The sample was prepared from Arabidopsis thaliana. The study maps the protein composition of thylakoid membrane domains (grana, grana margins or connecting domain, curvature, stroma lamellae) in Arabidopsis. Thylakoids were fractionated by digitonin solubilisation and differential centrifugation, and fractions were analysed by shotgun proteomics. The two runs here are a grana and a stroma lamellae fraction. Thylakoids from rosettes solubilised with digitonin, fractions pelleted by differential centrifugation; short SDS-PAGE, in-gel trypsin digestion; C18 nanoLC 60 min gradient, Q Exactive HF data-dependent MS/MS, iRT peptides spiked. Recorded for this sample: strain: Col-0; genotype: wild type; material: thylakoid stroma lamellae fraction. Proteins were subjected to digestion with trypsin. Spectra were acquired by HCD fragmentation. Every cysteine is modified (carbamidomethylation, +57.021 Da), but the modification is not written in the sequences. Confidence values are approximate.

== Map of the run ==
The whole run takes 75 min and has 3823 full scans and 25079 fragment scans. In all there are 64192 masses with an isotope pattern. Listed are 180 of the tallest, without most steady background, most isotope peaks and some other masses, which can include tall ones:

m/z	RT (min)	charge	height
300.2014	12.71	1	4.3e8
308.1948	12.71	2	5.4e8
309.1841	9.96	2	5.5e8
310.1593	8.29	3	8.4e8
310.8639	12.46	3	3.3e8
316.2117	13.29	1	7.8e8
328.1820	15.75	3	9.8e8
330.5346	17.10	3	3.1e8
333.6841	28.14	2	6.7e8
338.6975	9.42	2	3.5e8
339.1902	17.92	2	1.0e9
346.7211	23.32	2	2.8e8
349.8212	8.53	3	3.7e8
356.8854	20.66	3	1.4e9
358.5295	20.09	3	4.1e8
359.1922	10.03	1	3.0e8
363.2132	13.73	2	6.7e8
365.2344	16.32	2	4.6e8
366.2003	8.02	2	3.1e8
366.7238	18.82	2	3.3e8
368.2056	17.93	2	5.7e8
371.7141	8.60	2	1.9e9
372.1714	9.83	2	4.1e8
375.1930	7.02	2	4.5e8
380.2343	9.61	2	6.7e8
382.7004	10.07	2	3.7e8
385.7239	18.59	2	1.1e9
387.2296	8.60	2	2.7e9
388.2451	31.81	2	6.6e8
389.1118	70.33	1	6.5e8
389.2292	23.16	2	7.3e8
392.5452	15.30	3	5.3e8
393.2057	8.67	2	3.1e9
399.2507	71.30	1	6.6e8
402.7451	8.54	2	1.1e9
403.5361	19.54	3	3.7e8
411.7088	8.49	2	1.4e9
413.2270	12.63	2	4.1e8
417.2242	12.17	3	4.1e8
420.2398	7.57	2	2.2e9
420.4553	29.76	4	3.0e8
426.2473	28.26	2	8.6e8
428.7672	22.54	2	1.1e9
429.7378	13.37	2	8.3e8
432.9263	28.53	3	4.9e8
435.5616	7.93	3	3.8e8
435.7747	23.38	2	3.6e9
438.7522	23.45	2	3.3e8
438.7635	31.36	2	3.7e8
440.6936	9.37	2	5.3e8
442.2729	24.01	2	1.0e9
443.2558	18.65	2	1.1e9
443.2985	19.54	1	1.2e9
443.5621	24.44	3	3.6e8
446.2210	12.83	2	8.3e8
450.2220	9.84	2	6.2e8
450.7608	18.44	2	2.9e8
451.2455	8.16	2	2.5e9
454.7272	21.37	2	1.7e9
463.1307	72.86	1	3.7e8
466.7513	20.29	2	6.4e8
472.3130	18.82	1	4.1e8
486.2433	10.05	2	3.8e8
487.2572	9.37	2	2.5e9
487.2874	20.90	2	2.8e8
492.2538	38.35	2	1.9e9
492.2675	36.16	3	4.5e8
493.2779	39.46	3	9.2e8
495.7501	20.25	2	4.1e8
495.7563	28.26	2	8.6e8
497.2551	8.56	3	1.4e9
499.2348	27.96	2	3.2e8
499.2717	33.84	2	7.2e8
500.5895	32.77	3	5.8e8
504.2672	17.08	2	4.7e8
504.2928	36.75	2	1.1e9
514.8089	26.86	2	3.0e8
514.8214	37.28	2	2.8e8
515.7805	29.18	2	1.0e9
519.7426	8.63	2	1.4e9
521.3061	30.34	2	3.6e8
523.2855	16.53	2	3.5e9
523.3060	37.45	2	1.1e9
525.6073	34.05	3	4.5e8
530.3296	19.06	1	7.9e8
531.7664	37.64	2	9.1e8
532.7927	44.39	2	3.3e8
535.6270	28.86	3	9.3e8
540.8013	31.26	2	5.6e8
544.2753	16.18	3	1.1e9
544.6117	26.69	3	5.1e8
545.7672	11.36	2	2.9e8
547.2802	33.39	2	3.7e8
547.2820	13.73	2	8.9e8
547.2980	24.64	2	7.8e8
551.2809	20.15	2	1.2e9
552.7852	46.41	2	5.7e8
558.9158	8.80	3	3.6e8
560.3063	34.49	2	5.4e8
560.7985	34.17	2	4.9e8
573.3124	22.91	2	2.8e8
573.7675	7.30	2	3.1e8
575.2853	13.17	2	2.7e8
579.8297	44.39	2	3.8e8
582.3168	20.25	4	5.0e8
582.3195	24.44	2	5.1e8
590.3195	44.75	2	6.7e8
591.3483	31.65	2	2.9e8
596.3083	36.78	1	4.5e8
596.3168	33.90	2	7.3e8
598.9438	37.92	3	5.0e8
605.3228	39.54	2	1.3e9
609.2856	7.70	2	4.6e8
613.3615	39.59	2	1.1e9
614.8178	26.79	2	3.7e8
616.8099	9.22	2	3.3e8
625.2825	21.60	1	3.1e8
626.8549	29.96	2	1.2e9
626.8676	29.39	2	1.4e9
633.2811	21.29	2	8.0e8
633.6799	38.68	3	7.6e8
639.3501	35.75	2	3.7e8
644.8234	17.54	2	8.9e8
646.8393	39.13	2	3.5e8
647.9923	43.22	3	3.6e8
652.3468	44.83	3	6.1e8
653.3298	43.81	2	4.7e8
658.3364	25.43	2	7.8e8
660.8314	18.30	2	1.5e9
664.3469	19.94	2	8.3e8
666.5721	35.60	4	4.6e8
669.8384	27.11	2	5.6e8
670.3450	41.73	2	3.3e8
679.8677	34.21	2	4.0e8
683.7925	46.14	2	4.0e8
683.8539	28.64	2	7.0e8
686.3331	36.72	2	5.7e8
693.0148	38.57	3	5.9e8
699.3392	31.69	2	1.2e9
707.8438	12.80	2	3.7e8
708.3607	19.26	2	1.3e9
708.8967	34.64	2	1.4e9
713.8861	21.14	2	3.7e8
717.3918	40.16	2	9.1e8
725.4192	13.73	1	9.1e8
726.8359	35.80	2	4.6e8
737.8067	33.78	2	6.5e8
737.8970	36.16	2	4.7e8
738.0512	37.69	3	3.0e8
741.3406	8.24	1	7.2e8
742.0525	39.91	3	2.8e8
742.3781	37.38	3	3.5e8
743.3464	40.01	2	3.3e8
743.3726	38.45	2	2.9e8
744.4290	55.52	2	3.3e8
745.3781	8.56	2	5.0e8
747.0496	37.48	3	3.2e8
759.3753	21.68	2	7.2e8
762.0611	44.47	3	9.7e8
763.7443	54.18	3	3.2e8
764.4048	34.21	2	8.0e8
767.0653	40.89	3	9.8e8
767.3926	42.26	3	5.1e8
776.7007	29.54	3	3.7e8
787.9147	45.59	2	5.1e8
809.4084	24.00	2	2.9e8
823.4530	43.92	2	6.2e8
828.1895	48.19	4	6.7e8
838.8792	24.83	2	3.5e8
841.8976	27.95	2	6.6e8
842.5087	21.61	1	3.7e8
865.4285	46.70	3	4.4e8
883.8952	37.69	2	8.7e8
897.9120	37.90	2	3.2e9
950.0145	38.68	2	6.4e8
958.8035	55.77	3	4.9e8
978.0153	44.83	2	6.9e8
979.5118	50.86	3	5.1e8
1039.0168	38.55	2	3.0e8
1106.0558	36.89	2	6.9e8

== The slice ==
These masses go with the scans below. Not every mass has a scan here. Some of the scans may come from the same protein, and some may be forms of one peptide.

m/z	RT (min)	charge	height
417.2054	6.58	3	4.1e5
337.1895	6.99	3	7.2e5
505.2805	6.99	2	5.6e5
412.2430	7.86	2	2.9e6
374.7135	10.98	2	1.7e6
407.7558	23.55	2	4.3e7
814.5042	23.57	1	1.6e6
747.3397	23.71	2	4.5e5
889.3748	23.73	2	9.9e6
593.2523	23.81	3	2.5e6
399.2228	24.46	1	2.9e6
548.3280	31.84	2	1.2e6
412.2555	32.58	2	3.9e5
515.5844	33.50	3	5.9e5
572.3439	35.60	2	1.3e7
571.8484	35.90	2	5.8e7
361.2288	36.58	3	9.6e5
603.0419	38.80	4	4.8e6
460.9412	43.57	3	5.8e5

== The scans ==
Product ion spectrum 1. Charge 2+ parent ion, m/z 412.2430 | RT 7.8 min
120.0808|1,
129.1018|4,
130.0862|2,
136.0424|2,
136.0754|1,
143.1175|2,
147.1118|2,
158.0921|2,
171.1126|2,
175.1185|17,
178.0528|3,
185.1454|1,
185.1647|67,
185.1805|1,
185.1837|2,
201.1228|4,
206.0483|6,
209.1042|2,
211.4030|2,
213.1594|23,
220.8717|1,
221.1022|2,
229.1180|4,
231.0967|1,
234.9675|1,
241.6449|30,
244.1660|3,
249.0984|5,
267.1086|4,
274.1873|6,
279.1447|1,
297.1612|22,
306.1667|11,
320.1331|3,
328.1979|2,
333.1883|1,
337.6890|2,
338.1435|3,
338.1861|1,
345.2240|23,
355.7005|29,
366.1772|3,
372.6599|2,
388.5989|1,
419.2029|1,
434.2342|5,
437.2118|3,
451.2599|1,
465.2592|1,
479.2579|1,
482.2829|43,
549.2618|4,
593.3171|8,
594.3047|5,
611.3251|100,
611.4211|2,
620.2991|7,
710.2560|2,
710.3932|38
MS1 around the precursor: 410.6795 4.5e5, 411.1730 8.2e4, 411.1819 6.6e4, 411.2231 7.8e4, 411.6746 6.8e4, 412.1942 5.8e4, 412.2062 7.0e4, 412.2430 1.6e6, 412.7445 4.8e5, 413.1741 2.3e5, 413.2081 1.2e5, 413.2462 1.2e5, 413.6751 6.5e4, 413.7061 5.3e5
Peak labels:
143.12 internal AV-CO
158.09 y_1-NH3
171.11 internal AV
175.12 y_1
185.16 a_2
201.12 internal VE-CO
209.10 internal HA
213.16 b_2
229.12 internal VE
241.64 y_4^2+
249.10 internal EH-H2O
267.11 internal EH
274.19 y_2
297.16 y_5-H2O^2+
306.17 y_5^2+
320.13 internal EHA-H2O
328.20 y_3-NH3
338.14 internal EHA
345.22 y_3
355.70 y_6^2+
366.18 internal VEH
437.21 internal VEHA
465.26 y_4-NH3
479.26 b_4
482.28 y_4
593.32 y_5-H2O
594.30 y_5-NH3
611.33 y_5
710.39 y_6
Proposed sequence: IVEHAVR (0.99)
Source protein: Large ribosomal subunit protein uL13c (RPL13, Q9SYL9)

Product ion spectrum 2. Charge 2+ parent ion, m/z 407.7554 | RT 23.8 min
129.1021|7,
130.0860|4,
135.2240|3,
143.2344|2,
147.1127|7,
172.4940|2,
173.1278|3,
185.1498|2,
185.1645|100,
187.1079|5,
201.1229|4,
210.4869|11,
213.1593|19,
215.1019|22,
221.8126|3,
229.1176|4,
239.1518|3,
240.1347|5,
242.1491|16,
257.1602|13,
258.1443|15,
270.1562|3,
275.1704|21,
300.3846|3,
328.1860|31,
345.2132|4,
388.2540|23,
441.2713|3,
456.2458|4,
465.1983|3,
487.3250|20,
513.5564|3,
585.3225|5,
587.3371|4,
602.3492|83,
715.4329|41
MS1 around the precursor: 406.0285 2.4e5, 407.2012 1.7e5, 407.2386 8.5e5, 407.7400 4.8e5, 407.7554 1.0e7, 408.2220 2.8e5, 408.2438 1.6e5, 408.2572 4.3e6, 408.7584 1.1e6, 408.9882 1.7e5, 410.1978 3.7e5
Peak labels:
129.10 y_1-H2O
130.09 y_1-NH3
147.11 y_1
185.16 a_2
187.11 internal DV-CO
201.12 internal LD-CO
213.16 b_2
215.10 internal DV
229.12 internal LD
242.15 internal LQ
257.16 y_2-H2O
258.14 y_2-NH3
275.17 y_2
328.19 b_3
388.25 y_3
441.27 internal LDVL
456.25 internal DVLQ
487.33 y_4
585.32 y_5-NH3
602.35 y_5
715.43 y_6
Proposed sequence: VLDVLQK (0.99)
Source protein: Geranylgeranyl diphosphate reductase, chloroplastic (CHLP, Q9CA67) (or a close relative)

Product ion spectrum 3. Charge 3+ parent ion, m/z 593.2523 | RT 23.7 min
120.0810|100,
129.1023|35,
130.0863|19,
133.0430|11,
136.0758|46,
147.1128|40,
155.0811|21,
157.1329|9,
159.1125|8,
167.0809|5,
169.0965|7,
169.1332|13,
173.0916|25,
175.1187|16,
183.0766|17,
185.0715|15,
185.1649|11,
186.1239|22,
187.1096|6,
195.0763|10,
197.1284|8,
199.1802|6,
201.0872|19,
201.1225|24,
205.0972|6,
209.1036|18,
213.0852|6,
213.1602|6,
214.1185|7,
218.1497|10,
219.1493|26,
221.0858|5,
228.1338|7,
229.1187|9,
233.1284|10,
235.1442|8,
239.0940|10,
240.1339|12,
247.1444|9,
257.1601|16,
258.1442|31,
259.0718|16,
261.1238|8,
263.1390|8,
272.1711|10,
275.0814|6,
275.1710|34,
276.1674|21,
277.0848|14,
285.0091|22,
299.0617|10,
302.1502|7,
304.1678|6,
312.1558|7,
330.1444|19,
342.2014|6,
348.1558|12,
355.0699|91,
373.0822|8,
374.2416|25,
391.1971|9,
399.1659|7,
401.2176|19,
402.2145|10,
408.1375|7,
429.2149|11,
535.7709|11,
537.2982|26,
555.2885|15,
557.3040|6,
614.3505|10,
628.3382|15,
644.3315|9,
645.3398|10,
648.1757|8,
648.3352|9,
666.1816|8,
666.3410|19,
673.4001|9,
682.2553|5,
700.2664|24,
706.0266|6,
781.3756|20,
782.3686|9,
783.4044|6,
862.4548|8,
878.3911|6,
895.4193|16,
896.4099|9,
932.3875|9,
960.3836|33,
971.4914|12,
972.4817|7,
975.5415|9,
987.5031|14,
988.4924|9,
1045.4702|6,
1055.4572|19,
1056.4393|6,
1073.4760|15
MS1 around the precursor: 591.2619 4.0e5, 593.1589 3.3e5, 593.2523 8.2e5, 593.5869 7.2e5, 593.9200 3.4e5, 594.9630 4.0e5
Peak labels:
120.08 F immonium
129.10 y_1-H2O
130.09 y_1-NH3
133.04 C(cam) immonium
136.08 Y immonium
147.11 y_1
173.09 a_2
183.08 b_2-H2O
201.09 b_2
257.16 y_2-H2O
258.14 y_2-NH3
275.17 y_2
330.14 b_3-H2O
348.16 b_3
374.24 y_3
391.20 y_6^2+
408.14 internal DEY
429.21 b_4-H2O
537.30 y_4
648.34 y_5-H2O
666.34 y_5
781.38 y_6
878.39 y_7-NH3
895.42 y_7
1055.46 y_8
Proposed sequence: EAFVEM[Oxidation]CNDEYVQK (0.99)
Source protein: Geranylgeranyl diphosphate reductase, chloroplastic (CHLP, Q9CA67)

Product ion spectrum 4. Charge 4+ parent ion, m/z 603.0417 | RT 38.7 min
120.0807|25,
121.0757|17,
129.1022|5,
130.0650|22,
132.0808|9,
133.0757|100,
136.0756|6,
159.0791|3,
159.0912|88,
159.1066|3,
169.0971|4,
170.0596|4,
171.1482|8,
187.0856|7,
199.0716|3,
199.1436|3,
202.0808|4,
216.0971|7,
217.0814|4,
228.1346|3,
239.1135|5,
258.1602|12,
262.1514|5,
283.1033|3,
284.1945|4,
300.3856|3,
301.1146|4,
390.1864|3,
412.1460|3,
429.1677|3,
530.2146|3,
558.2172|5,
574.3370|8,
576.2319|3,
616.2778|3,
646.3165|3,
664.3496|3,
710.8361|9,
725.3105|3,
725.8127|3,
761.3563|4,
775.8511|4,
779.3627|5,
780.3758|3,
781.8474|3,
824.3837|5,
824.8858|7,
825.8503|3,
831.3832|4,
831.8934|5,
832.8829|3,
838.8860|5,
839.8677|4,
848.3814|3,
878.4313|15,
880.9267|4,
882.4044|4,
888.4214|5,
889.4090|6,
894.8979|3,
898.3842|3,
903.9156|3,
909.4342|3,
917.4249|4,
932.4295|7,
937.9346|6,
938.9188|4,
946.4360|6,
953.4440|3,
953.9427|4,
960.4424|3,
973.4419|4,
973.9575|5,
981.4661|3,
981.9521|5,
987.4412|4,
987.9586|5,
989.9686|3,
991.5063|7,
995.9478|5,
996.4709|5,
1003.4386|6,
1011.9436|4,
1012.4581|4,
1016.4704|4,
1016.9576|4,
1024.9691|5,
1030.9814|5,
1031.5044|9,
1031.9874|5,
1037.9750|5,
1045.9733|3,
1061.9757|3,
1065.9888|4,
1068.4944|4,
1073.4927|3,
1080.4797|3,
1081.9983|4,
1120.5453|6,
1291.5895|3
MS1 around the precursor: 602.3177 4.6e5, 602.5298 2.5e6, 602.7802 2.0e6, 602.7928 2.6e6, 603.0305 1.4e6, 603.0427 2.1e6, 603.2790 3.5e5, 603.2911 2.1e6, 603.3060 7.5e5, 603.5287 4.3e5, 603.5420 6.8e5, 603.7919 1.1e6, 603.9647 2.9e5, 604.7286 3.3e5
Peak labels: no assignments
Proposed sequence: unassigned

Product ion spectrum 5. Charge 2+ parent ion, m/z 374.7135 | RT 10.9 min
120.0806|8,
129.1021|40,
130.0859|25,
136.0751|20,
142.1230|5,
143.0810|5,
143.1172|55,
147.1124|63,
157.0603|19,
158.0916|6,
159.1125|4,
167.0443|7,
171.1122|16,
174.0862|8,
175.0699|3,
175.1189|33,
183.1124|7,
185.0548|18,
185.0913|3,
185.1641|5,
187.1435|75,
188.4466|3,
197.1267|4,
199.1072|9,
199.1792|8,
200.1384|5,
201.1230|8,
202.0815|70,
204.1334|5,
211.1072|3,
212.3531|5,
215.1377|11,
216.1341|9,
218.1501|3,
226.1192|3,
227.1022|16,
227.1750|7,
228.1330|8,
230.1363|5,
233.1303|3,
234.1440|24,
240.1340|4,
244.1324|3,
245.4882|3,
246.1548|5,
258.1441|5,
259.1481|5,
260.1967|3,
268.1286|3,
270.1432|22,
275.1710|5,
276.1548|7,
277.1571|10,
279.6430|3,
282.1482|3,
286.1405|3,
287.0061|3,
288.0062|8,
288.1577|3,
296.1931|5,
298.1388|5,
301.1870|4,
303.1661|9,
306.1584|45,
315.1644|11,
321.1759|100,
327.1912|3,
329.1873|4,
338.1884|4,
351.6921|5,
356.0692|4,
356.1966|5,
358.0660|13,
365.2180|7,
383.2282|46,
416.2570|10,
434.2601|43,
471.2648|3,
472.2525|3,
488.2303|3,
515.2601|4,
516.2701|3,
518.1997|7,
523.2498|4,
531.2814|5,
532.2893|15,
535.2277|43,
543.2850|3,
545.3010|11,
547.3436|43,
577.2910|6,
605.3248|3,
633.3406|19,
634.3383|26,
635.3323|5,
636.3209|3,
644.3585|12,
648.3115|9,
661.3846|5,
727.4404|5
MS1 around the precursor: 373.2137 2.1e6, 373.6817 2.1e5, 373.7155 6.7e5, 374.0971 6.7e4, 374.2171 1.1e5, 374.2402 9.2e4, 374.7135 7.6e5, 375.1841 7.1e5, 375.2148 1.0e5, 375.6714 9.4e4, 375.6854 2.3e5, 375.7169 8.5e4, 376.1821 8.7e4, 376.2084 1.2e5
Peak labels:
129.10 y_1-H2O
130.09 y_1-NH3
147.11 y_1
174.09 a_2
185.05 b_2-NH3
202.08 b_2
216.13 y_2-H2O
234.14 y_2
298.14 b_3-NH3
303.17 y_3-H2O
315.16 b_3
321.18 y_3
434.26 y_4
547.34 y_5
644.36 y_6-NH3
661.38 y_6
Proposed sequence: SNLISSK (0.99)
Source protein: Acetyl-coenzyme A carboxylase carboxyl transferase subunit beta, chloroplastic (accD, P56765)

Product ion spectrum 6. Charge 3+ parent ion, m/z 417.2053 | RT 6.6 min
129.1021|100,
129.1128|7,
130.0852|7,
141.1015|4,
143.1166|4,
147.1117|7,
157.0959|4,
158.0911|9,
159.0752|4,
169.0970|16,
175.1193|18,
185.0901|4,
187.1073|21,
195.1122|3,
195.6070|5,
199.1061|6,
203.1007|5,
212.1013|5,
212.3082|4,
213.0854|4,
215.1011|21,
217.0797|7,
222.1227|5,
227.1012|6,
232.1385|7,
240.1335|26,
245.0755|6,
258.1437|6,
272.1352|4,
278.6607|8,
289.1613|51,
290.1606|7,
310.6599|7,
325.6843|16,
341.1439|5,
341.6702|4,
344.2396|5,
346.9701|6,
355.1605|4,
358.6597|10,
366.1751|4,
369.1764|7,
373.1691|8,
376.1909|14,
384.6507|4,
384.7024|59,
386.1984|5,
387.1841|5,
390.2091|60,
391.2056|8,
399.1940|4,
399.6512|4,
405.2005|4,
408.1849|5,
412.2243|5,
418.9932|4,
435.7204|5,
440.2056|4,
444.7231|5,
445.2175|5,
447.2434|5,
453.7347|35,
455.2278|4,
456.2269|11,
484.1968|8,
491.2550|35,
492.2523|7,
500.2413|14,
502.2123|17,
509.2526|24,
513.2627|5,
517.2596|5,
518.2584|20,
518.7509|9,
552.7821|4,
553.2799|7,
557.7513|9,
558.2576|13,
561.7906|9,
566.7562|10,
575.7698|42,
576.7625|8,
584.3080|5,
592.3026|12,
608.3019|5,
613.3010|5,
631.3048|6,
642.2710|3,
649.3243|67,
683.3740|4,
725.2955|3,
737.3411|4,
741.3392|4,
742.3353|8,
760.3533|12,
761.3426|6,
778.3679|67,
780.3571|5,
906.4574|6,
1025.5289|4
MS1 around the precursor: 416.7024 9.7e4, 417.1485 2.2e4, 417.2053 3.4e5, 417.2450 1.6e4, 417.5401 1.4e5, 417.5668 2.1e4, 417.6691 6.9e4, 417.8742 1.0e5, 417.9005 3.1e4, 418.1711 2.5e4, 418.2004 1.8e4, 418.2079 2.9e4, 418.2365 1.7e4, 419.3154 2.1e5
Peak labels:
129.11 R immonium
158.09 y_1-NH3
159.08 internal GT
175.12 y_1
185.09 internal TT-H2O
187.11 a_2
195.61 y_4^2+
203.10 internal TT
215.10 b_2
217.08 internal DE-CO
232.14 y_2
240.13 internal EK-H2O
245.08 internal DE
258.14 internal EK
272.14 y_3-NH3
289.16 y_3
355.16 internal DEK-H2O
369.18 internal EKE-H2O
373.17 internal DEK
387.18 internal EKE
390.21 y_4
444.72 y_9-H2O^2+
445.22 y_9-NH3^2+
453.73 y_9^2+
491.26 y_5
502.21 internal DEKE
509.25 y_10-H2O^2+
518.26 y_10^2+
566.76 y_11-H2O^2+
575.77 y_11^2+
592.30 y_6
649.32 y_7
741.34 b_7-H2O
760.35 y_8-H2O
761.34 y_8-NH3
778.37 y_8
906.46 y_9
Proposed sequence: VDEKEGTTTGGR (0.99)
Source protein: Thylakoid soluble phosphoprotein (F13I12.120, Q9SD66)

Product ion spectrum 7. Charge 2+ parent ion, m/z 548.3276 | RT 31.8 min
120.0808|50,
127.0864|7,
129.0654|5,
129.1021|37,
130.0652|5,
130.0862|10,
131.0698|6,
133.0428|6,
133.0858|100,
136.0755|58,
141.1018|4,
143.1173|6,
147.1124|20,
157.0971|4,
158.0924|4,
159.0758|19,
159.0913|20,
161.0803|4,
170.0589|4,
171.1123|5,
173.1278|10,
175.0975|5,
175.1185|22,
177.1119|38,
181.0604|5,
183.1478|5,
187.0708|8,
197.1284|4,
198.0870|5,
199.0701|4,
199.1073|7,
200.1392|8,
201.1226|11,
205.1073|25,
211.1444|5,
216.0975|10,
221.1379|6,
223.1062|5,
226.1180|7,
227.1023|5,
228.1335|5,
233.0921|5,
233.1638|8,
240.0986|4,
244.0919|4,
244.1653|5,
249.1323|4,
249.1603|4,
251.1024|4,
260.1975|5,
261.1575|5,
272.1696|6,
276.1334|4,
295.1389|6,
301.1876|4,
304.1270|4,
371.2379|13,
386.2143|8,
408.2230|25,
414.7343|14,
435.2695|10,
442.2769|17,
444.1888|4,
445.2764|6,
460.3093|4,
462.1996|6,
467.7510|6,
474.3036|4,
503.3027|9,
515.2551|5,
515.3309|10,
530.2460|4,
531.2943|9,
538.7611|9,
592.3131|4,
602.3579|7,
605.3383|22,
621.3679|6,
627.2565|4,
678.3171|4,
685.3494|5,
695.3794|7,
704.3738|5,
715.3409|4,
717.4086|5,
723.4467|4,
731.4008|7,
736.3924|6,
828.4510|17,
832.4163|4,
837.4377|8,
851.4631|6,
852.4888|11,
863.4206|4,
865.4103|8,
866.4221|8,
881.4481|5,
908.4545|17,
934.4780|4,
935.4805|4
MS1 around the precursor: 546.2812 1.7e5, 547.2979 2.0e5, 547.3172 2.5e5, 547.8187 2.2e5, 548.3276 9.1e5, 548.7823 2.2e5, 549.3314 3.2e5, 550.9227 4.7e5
Peak labels: no assignments
Proposed sequence: no reliable match

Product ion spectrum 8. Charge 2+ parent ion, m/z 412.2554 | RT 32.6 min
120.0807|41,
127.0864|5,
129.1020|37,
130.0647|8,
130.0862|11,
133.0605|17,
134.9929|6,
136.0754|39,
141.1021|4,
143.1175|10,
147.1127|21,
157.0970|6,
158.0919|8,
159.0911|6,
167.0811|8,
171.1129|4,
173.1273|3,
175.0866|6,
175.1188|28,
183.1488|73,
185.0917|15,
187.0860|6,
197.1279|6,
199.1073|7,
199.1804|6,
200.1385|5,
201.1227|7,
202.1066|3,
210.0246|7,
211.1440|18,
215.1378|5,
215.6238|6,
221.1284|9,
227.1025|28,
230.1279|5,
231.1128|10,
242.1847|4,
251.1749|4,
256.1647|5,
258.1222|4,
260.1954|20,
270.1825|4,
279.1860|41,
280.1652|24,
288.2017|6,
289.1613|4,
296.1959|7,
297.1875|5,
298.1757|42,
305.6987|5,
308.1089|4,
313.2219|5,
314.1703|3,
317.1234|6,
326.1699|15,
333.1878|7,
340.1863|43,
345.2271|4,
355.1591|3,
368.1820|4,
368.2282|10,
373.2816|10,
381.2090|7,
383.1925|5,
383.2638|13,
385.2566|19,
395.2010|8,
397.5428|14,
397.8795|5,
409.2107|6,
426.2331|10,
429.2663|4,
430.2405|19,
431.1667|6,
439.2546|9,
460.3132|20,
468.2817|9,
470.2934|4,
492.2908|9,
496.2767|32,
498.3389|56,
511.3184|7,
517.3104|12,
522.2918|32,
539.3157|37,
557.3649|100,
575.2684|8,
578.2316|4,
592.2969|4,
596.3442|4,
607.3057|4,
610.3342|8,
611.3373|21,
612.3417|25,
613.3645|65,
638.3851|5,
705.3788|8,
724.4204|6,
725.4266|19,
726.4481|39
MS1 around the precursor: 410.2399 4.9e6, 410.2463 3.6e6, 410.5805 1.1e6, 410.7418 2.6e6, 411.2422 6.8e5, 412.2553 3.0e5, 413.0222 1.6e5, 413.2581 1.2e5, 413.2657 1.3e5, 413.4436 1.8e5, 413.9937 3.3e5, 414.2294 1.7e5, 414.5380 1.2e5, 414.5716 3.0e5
Peak labels:
158.09 y_1-NH3
175.12 y_1
183.15 a_2
211.14 b_2
288.20 y_2
298.18 a_3
326.17 b_3
368.23 y_3-NH3
385.26 y_3
439.25 b_4
498.34 y_4
596.34 y_5-NH3
613.36 y_5
726.45 y_6
Proposed sequence: PLDLPIR (0.99)
Source protein: Large ribosomal subunit protein uL13c (RPL13, Q9SYL9)

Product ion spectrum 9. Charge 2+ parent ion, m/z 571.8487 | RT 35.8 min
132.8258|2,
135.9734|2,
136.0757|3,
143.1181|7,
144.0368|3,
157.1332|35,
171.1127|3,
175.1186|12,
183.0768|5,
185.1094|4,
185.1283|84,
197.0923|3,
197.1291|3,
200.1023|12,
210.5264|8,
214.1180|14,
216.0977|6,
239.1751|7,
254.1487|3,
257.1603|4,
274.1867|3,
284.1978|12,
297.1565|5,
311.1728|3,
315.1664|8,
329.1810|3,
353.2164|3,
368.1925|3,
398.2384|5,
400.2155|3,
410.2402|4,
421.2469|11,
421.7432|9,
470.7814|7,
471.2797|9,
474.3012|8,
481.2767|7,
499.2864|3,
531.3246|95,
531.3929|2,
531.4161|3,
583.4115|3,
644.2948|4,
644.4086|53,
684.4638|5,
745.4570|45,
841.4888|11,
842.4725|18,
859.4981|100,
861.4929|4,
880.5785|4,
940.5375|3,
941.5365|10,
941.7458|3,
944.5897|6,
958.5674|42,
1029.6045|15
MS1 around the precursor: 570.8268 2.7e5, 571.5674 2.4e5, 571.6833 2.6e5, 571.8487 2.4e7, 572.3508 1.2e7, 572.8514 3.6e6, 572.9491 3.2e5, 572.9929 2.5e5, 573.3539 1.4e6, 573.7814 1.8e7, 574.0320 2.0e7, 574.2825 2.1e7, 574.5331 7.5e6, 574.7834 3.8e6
Peak labels:
143.12 internal AV-CO
157.13 a_2
171.11 internal AV
175.12 y_1
185.13 b_2
214.12 internal VN
216.10 internal NT
257.16 y_2-NH3
274.19 y_2
284.20 b_3
297.16 internal VNT-H2O
311.17 internal NTI-H2O
315.17 internal VNT
329.18 internal NTI
398.24 b_4
421.25 y_8-H2O^2+
421.74 y_8-NH3^2+
470.78 y_9-H2O^2+
474.30 y_4
481.28 b_5-H2O
499.29 b_5
531.32 y_5
644.41 y_6
745.46 y_7
841.49 y_8-H2O
842.47 y_8-NH3
859.50 y_8
941.54 y_9-NH3
958.57 y_9
1029.60 y_10
Proposed sequence: LAVNTIGSLVR (0.99)
Source protein: Geranylgeranyl diphosphate reductase, chloroplastic (CHLP, Q9CA67)

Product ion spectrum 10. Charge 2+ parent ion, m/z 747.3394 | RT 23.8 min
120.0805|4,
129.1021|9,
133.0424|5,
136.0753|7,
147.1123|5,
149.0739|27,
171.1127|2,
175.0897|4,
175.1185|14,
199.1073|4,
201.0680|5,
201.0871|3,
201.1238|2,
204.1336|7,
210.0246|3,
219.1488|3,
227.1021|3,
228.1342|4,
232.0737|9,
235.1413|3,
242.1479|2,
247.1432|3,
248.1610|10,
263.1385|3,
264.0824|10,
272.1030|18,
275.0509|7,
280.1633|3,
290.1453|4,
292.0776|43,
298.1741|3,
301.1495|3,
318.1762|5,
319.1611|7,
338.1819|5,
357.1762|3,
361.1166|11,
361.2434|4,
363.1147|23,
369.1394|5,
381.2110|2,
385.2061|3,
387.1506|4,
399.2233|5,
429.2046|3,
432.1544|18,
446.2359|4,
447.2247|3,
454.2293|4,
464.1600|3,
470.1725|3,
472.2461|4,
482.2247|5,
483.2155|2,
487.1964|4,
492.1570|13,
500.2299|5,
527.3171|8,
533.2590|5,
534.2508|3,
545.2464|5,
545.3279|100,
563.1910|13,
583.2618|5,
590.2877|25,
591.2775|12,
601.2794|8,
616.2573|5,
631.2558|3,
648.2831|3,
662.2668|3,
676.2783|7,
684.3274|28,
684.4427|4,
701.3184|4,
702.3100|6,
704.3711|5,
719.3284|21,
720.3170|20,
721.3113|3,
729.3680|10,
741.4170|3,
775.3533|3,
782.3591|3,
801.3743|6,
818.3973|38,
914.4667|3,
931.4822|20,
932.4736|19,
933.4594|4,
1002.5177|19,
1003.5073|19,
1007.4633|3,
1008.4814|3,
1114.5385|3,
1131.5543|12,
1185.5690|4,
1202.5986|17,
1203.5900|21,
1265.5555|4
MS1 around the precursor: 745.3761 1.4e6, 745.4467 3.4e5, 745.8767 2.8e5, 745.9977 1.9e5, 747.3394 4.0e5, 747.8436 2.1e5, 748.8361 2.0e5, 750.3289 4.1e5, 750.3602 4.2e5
Peak labels:
129.10 y_1-H2O
133.04 C(cam) immonium
147.11 y_1
204.13 y_2
264.08 a_2
292.08 b_2
301.15 y_3-NH3
318.18 y_3
361.12 internal CAE
363.11 b_3
385.21 internal AEAI
399.22 internal IVEG
429.20 y_4-NH3
432.15 internal CAEA
446.24 y_4
464.16 a_4
492.16 b_4
563.19 b_5
590.29 y_6
648.28 a_6
676.28 b_6
701.32 y_7-H2O
702.31 y_7-NH3
719.33 y_7
801.37 y_8-NH3
818.40 y_8
931.48 y_9
1002.52 y_10
1114.54 y_11-NH3
1131.55 y_11
1185.57 y_12-NH3
1202.60 y_12
Proposed sequence: MCAEAIVEGSQNGK (0.99)
Source protein: Geranylgeranyl diphosphate reductase, chloroplastic (CHLP, Q9CA67)

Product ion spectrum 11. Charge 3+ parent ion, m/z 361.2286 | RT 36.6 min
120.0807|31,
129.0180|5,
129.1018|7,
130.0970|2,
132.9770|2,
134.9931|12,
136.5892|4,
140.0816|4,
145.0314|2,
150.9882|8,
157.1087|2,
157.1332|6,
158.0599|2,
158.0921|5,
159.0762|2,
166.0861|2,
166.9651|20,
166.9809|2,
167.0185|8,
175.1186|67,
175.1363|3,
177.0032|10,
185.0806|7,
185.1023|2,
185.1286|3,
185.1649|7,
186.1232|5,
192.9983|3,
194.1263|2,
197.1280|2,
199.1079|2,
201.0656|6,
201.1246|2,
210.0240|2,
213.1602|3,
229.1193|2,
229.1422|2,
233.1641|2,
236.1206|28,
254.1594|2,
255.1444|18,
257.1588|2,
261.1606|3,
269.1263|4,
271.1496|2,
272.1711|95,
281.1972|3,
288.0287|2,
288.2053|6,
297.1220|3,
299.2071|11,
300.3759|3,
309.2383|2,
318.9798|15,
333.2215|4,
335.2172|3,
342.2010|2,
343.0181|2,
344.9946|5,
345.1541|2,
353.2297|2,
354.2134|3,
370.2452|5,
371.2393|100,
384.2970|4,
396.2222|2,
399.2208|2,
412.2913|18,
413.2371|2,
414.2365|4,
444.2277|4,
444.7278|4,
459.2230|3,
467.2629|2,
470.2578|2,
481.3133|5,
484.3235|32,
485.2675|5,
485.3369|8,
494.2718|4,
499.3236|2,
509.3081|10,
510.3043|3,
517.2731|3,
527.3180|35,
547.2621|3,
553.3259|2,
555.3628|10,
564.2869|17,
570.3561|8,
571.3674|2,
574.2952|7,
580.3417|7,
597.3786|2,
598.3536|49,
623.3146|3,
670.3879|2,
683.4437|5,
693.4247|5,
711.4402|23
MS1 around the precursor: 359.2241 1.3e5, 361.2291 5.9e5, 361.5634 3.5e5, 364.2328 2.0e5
Peak labels:
136.59 y_2^2+
157.11 y_1-H2O
157.13 internal AI-CO
158.09 y_1-NH3
175.12 y_1
185.13 internal AI
185.16 internal IV-CO
186.12 b_2
197.13 internal VP
201.12 internal LD-CO
213.16 internal IV
229.12 internal LD
254.16 y_2-H2O
255.14 y_2-NH3
272.17 y_2
281.20 b_3-H2O
299.21 b_3
342.20 internal LLD
353.23 y_3-H2O
354.21 y_3-NH3
371.24 y_3
384.30 a_4
399.22 internal GLLD
412.29 b_4
413.24 internal LLDA
484.32 y_4
499.32 a_5
509.31 b_5-H2O
527.32 b_5
555.36 y_5
570.36 a_6
580.34 b_6-H2O
598.35 b_6
670.39 y_6
683.44 a_7
693.42 b_7-H2O
711.44 b_7
Proposed sequence: KGLLDAIVPR (0.99)
Source protein: Acetyl-coenzyme A carboxylase carboxyl transferase subunit beta, chloroplastic (accD, P56765)

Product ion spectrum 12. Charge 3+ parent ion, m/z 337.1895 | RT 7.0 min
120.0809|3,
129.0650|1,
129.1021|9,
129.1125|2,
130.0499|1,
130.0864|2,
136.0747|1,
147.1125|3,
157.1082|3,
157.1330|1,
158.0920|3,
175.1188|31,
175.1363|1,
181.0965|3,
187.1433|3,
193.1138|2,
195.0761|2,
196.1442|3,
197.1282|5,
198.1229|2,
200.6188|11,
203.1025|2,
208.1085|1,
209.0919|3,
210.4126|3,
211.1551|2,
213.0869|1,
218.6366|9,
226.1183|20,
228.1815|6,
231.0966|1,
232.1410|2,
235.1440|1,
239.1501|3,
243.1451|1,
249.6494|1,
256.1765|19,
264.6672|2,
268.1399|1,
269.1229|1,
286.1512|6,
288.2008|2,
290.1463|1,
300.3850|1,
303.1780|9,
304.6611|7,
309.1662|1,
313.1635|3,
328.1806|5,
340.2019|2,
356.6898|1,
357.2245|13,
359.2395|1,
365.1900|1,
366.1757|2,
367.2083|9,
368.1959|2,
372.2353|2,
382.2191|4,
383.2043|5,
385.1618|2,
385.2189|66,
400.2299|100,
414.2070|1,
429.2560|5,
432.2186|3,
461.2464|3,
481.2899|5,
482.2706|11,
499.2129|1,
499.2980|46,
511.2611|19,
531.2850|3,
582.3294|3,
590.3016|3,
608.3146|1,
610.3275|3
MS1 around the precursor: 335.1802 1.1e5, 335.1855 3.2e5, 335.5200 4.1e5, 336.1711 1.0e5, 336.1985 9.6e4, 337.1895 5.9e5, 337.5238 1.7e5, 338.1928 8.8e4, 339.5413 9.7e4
Peak labels:
120.08 b_2-NH3^2+
129.11 a_1
157.11 y_1-H2O
158.09 y_1-NH3
175.12 y_1
193.11 b_3^2+
198.12 internal PQ-CO
200.62 y_3^2+
226.12 internal PQ
228.18 a_2
239.15 b_2-NH3
256.18 b_2
286.15 y_2-NH3
303.18 y_2
304.66 y_5-NH3^2+
357.22 a_3
367.21 b_3-H2O
368.20 b_3-NH3
382.22 y_3-H2O
383.20 y_3-NH3
385.22 b_3
400.23 y_3
482.27 b_4
511.26 y_4-NH3
608.31 y_5-NH3
610.33 b_5
Proposed sequence: RVEPQPQR (0.99)
Source protein: Multiple organellar RNA editing factor 2, chloroplastic (MORF2, O22793)

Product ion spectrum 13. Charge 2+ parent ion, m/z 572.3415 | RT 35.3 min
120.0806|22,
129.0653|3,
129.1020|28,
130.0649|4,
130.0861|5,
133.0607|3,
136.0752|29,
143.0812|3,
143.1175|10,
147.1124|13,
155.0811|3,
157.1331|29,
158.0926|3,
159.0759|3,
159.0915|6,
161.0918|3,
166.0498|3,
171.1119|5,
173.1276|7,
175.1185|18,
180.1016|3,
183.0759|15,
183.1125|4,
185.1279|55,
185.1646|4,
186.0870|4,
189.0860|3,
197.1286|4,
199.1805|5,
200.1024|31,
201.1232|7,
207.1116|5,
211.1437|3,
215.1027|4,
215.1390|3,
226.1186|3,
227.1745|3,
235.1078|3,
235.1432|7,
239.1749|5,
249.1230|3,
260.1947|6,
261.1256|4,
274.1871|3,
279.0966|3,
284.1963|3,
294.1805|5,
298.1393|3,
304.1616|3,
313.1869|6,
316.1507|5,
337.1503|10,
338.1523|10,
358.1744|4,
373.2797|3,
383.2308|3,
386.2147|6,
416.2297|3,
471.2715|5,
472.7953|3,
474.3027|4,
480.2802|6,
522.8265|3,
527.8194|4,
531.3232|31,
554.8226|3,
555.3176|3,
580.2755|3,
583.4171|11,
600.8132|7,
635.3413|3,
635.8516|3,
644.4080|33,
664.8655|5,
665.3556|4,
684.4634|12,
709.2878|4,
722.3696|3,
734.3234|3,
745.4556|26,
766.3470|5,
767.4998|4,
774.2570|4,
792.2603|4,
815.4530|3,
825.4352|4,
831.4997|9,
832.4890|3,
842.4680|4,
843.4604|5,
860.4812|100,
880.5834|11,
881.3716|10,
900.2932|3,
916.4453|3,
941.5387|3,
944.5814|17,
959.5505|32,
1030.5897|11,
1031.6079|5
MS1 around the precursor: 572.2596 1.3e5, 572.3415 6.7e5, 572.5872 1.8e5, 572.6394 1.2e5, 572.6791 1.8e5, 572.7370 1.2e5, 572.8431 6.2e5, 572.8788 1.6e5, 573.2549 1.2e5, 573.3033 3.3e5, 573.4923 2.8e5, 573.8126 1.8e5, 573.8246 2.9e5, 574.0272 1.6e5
Relative to scan 9, this peptide measures about 0.99 Da heavier. The peaks in common include scan 9's b_2, b_3, y_1, y_2, y_4, y_5, y_6 and y_7. Moved by the same mass: scan 9's y_8 to 860.48, y_9 to 959.55, y_10 to 1030.59.
Peak labels:
143.12 internal AV-CO
157.13 a_2
158.09 y_1-NH3
171.11 internal AV
173.13 internal SL-CO
175.12 y_1
183.11 internal SL-H2O
185.13 b_2
197.13 internal TI-H2O
201.12 internal SL
215.10 internal VN[Deamidated]
215.14 internal TI
274.19 y_2
284.20 b_3
298.14 internal VN[Deamidated]T-H2O
316.15 internal VN[Deamidated]T
471.27 y_9-H2O^2+
474.30 y_4
480.28 y_9^2+
531.32 y_5
644.41 y_6
745.46 y_7
842.47 y_8-H2O
843.46 y_8-NH3
860.48 y_8
941.54 y_9-H2O
959.55 y_9
1030.59 y_10
Proposed sequence: LAVN[Deamidated]TIGSLVR (0.99)
Source protein: Geranylgeranyl diphosphate reductase, chloroplastic (CHLP, Q9CA67)

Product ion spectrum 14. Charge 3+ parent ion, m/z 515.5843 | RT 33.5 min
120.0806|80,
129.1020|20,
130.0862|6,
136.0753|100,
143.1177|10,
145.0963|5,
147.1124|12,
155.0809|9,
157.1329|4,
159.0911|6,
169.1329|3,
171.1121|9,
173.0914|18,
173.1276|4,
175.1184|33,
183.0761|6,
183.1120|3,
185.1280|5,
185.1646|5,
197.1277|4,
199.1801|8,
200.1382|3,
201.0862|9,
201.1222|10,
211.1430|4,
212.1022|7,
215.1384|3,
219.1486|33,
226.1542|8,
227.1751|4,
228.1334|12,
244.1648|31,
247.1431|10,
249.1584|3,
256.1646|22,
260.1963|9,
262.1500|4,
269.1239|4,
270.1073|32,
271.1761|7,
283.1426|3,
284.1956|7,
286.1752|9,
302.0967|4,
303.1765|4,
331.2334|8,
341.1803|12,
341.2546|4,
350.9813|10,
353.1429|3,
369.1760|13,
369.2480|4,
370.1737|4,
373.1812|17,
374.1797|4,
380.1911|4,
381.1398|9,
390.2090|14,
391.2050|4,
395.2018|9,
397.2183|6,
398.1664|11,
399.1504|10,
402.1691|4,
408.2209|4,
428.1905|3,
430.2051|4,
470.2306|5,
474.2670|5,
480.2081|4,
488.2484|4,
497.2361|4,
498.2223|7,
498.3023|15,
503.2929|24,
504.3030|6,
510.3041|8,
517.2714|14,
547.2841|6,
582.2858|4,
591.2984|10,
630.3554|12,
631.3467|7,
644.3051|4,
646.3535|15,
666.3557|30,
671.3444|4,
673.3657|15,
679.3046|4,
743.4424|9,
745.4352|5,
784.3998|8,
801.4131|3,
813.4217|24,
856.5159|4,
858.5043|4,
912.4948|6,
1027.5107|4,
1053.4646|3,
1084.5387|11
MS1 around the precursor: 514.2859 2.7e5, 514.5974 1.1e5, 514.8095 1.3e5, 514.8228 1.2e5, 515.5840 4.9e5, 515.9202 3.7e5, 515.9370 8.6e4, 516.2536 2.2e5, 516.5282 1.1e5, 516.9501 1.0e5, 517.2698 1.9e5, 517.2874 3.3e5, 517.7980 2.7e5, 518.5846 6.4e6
Peak labels:
120.08 F immonium
136.08 Y immonium
173.09 a_2
175.12 y_1
183.08 b_2-H2O
201.09 b_2
262.15 y_2
270.11 internal PGD
369.18 internal PGDV
373.18 y_3-NH3
390.21 y_3
503.29 y_4
591.30 y_10^2+
666.36 y_5
679.30 internal PGDVFY
813.42 y_6
912.49 y_7
1027.51 y_8
1084.54 y_9
Proposed sequence: EAYPGDVFYLQSR (0.75)

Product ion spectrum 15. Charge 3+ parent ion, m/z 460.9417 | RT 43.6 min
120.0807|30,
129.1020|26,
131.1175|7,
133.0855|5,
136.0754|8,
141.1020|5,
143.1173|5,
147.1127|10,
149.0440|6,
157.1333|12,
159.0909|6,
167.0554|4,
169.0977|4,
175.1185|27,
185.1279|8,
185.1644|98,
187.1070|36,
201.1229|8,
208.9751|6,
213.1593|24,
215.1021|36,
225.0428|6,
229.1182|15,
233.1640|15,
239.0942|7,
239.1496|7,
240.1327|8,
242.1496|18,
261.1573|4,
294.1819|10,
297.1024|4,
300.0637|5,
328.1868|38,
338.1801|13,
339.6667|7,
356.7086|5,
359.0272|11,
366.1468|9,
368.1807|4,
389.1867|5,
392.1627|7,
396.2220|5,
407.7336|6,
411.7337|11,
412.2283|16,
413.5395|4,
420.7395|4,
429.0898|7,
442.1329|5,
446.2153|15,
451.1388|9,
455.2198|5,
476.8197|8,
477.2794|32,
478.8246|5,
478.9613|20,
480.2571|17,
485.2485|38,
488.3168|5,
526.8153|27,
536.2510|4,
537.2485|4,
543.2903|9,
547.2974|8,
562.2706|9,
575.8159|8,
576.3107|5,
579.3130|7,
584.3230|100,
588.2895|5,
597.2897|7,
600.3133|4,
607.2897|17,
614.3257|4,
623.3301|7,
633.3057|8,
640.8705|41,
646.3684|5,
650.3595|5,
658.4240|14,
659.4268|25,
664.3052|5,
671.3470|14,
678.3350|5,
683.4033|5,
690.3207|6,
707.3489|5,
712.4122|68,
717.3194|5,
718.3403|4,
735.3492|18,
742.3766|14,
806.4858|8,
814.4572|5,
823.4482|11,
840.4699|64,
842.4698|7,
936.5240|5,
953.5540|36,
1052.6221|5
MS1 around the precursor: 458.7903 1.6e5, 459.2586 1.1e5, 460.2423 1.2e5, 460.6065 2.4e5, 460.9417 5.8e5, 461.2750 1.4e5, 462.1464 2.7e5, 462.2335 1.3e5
Peak labels:
120.08 F immonium
136.08 Y immonium
175.12 y_1
185.16 a_2
187.11 internal DV-CO
201.12 internal LD-CO
213.16 b_2
215.10 internal DV
229.12 internal LD
242.15 internal LQ
328.19 b_3
338.18 y_2
356.71 y_5^2+
412.23 y_6-NH3^2+
420.74 y_6^2+
477.28 y_7^2+
485.25 y_3
526.82 y_8^2+
575.82 y_9-NH3^2+
584.32 y_4
640.87 y_10^2+
712.41 y_5
823.45 y_6-NH3
840.47 y_6
936.52 y_7-NH3
953.55 y_7
1052.62 y_8
Proposed sequence: VLDVLQKVFYR isolated at M+1 (0.99)
Source protein: Geranylgeranyl diphosphate reductase, chloroplastic (CHLP, Q9CA67)

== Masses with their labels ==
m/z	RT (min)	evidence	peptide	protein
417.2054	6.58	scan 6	VDEKEGTTTGGR	F13I12.120
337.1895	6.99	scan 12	RVEPQPQR	MORF2
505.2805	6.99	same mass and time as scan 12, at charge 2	RVEPQPQR	MORF2
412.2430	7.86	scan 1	IVEHAVR	RPL13
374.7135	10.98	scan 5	SNLISSK	accD
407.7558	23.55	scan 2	VLDVLQK	CHLP (or a close relative)
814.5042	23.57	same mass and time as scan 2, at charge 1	VLDVLQK	CHLP (or a close relative)
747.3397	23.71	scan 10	MCAEAIVEGSQNGK	CHLP
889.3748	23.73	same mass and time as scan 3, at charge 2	EAFVEM[Oxidation]CNDEYVQK	CHLP
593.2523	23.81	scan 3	EAFVEM[Oxidation]CNDEYVQK	CHLP
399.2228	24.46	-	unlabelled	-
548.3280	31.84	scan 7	unlabelled	-
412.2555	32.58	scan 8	PLDLPIR	RPL13
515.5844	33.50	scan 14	EAYPGDVFYLQSR (uncertain)	-
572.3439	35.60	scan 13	LAVN[Deamidated]TIGSLVR	CHLP
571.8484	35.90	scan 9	LAVNTIGSLVR	CHLP
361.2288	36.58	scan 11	KGLLDAIVPR	accD
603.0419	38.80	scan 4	unlabelled	-
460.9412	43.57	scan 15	VLDVLQKVFYR isolated at M+1	CHLP

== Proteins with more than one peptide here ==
- Scans 1 and 8: 2 peptides of Large ribosomal subunit protein uL13c (RPL13, Q9SYL9). These scans cover residues 190-196 and 227-233 of its 241 residues.
- Scans 2, 3, 9, 10, 13 and 15: 5 peptides of Geranylgeranyl diphosphate reductase, chloroplastic (CHLP, Q9CA67). These scans cover residues 355-368, 393-403, 409-422 and 444-454 of its 467 residues. 1 of the peptides could also come from a close relative.
- Scans 5 and 11: 2 peptides of Acetyl-coenzyme A carboxylase carboxyl transferase subunit beta, chloroplastic (accD, P56765). These scans cover residues 210-216 and 457-466 of its 488 residues.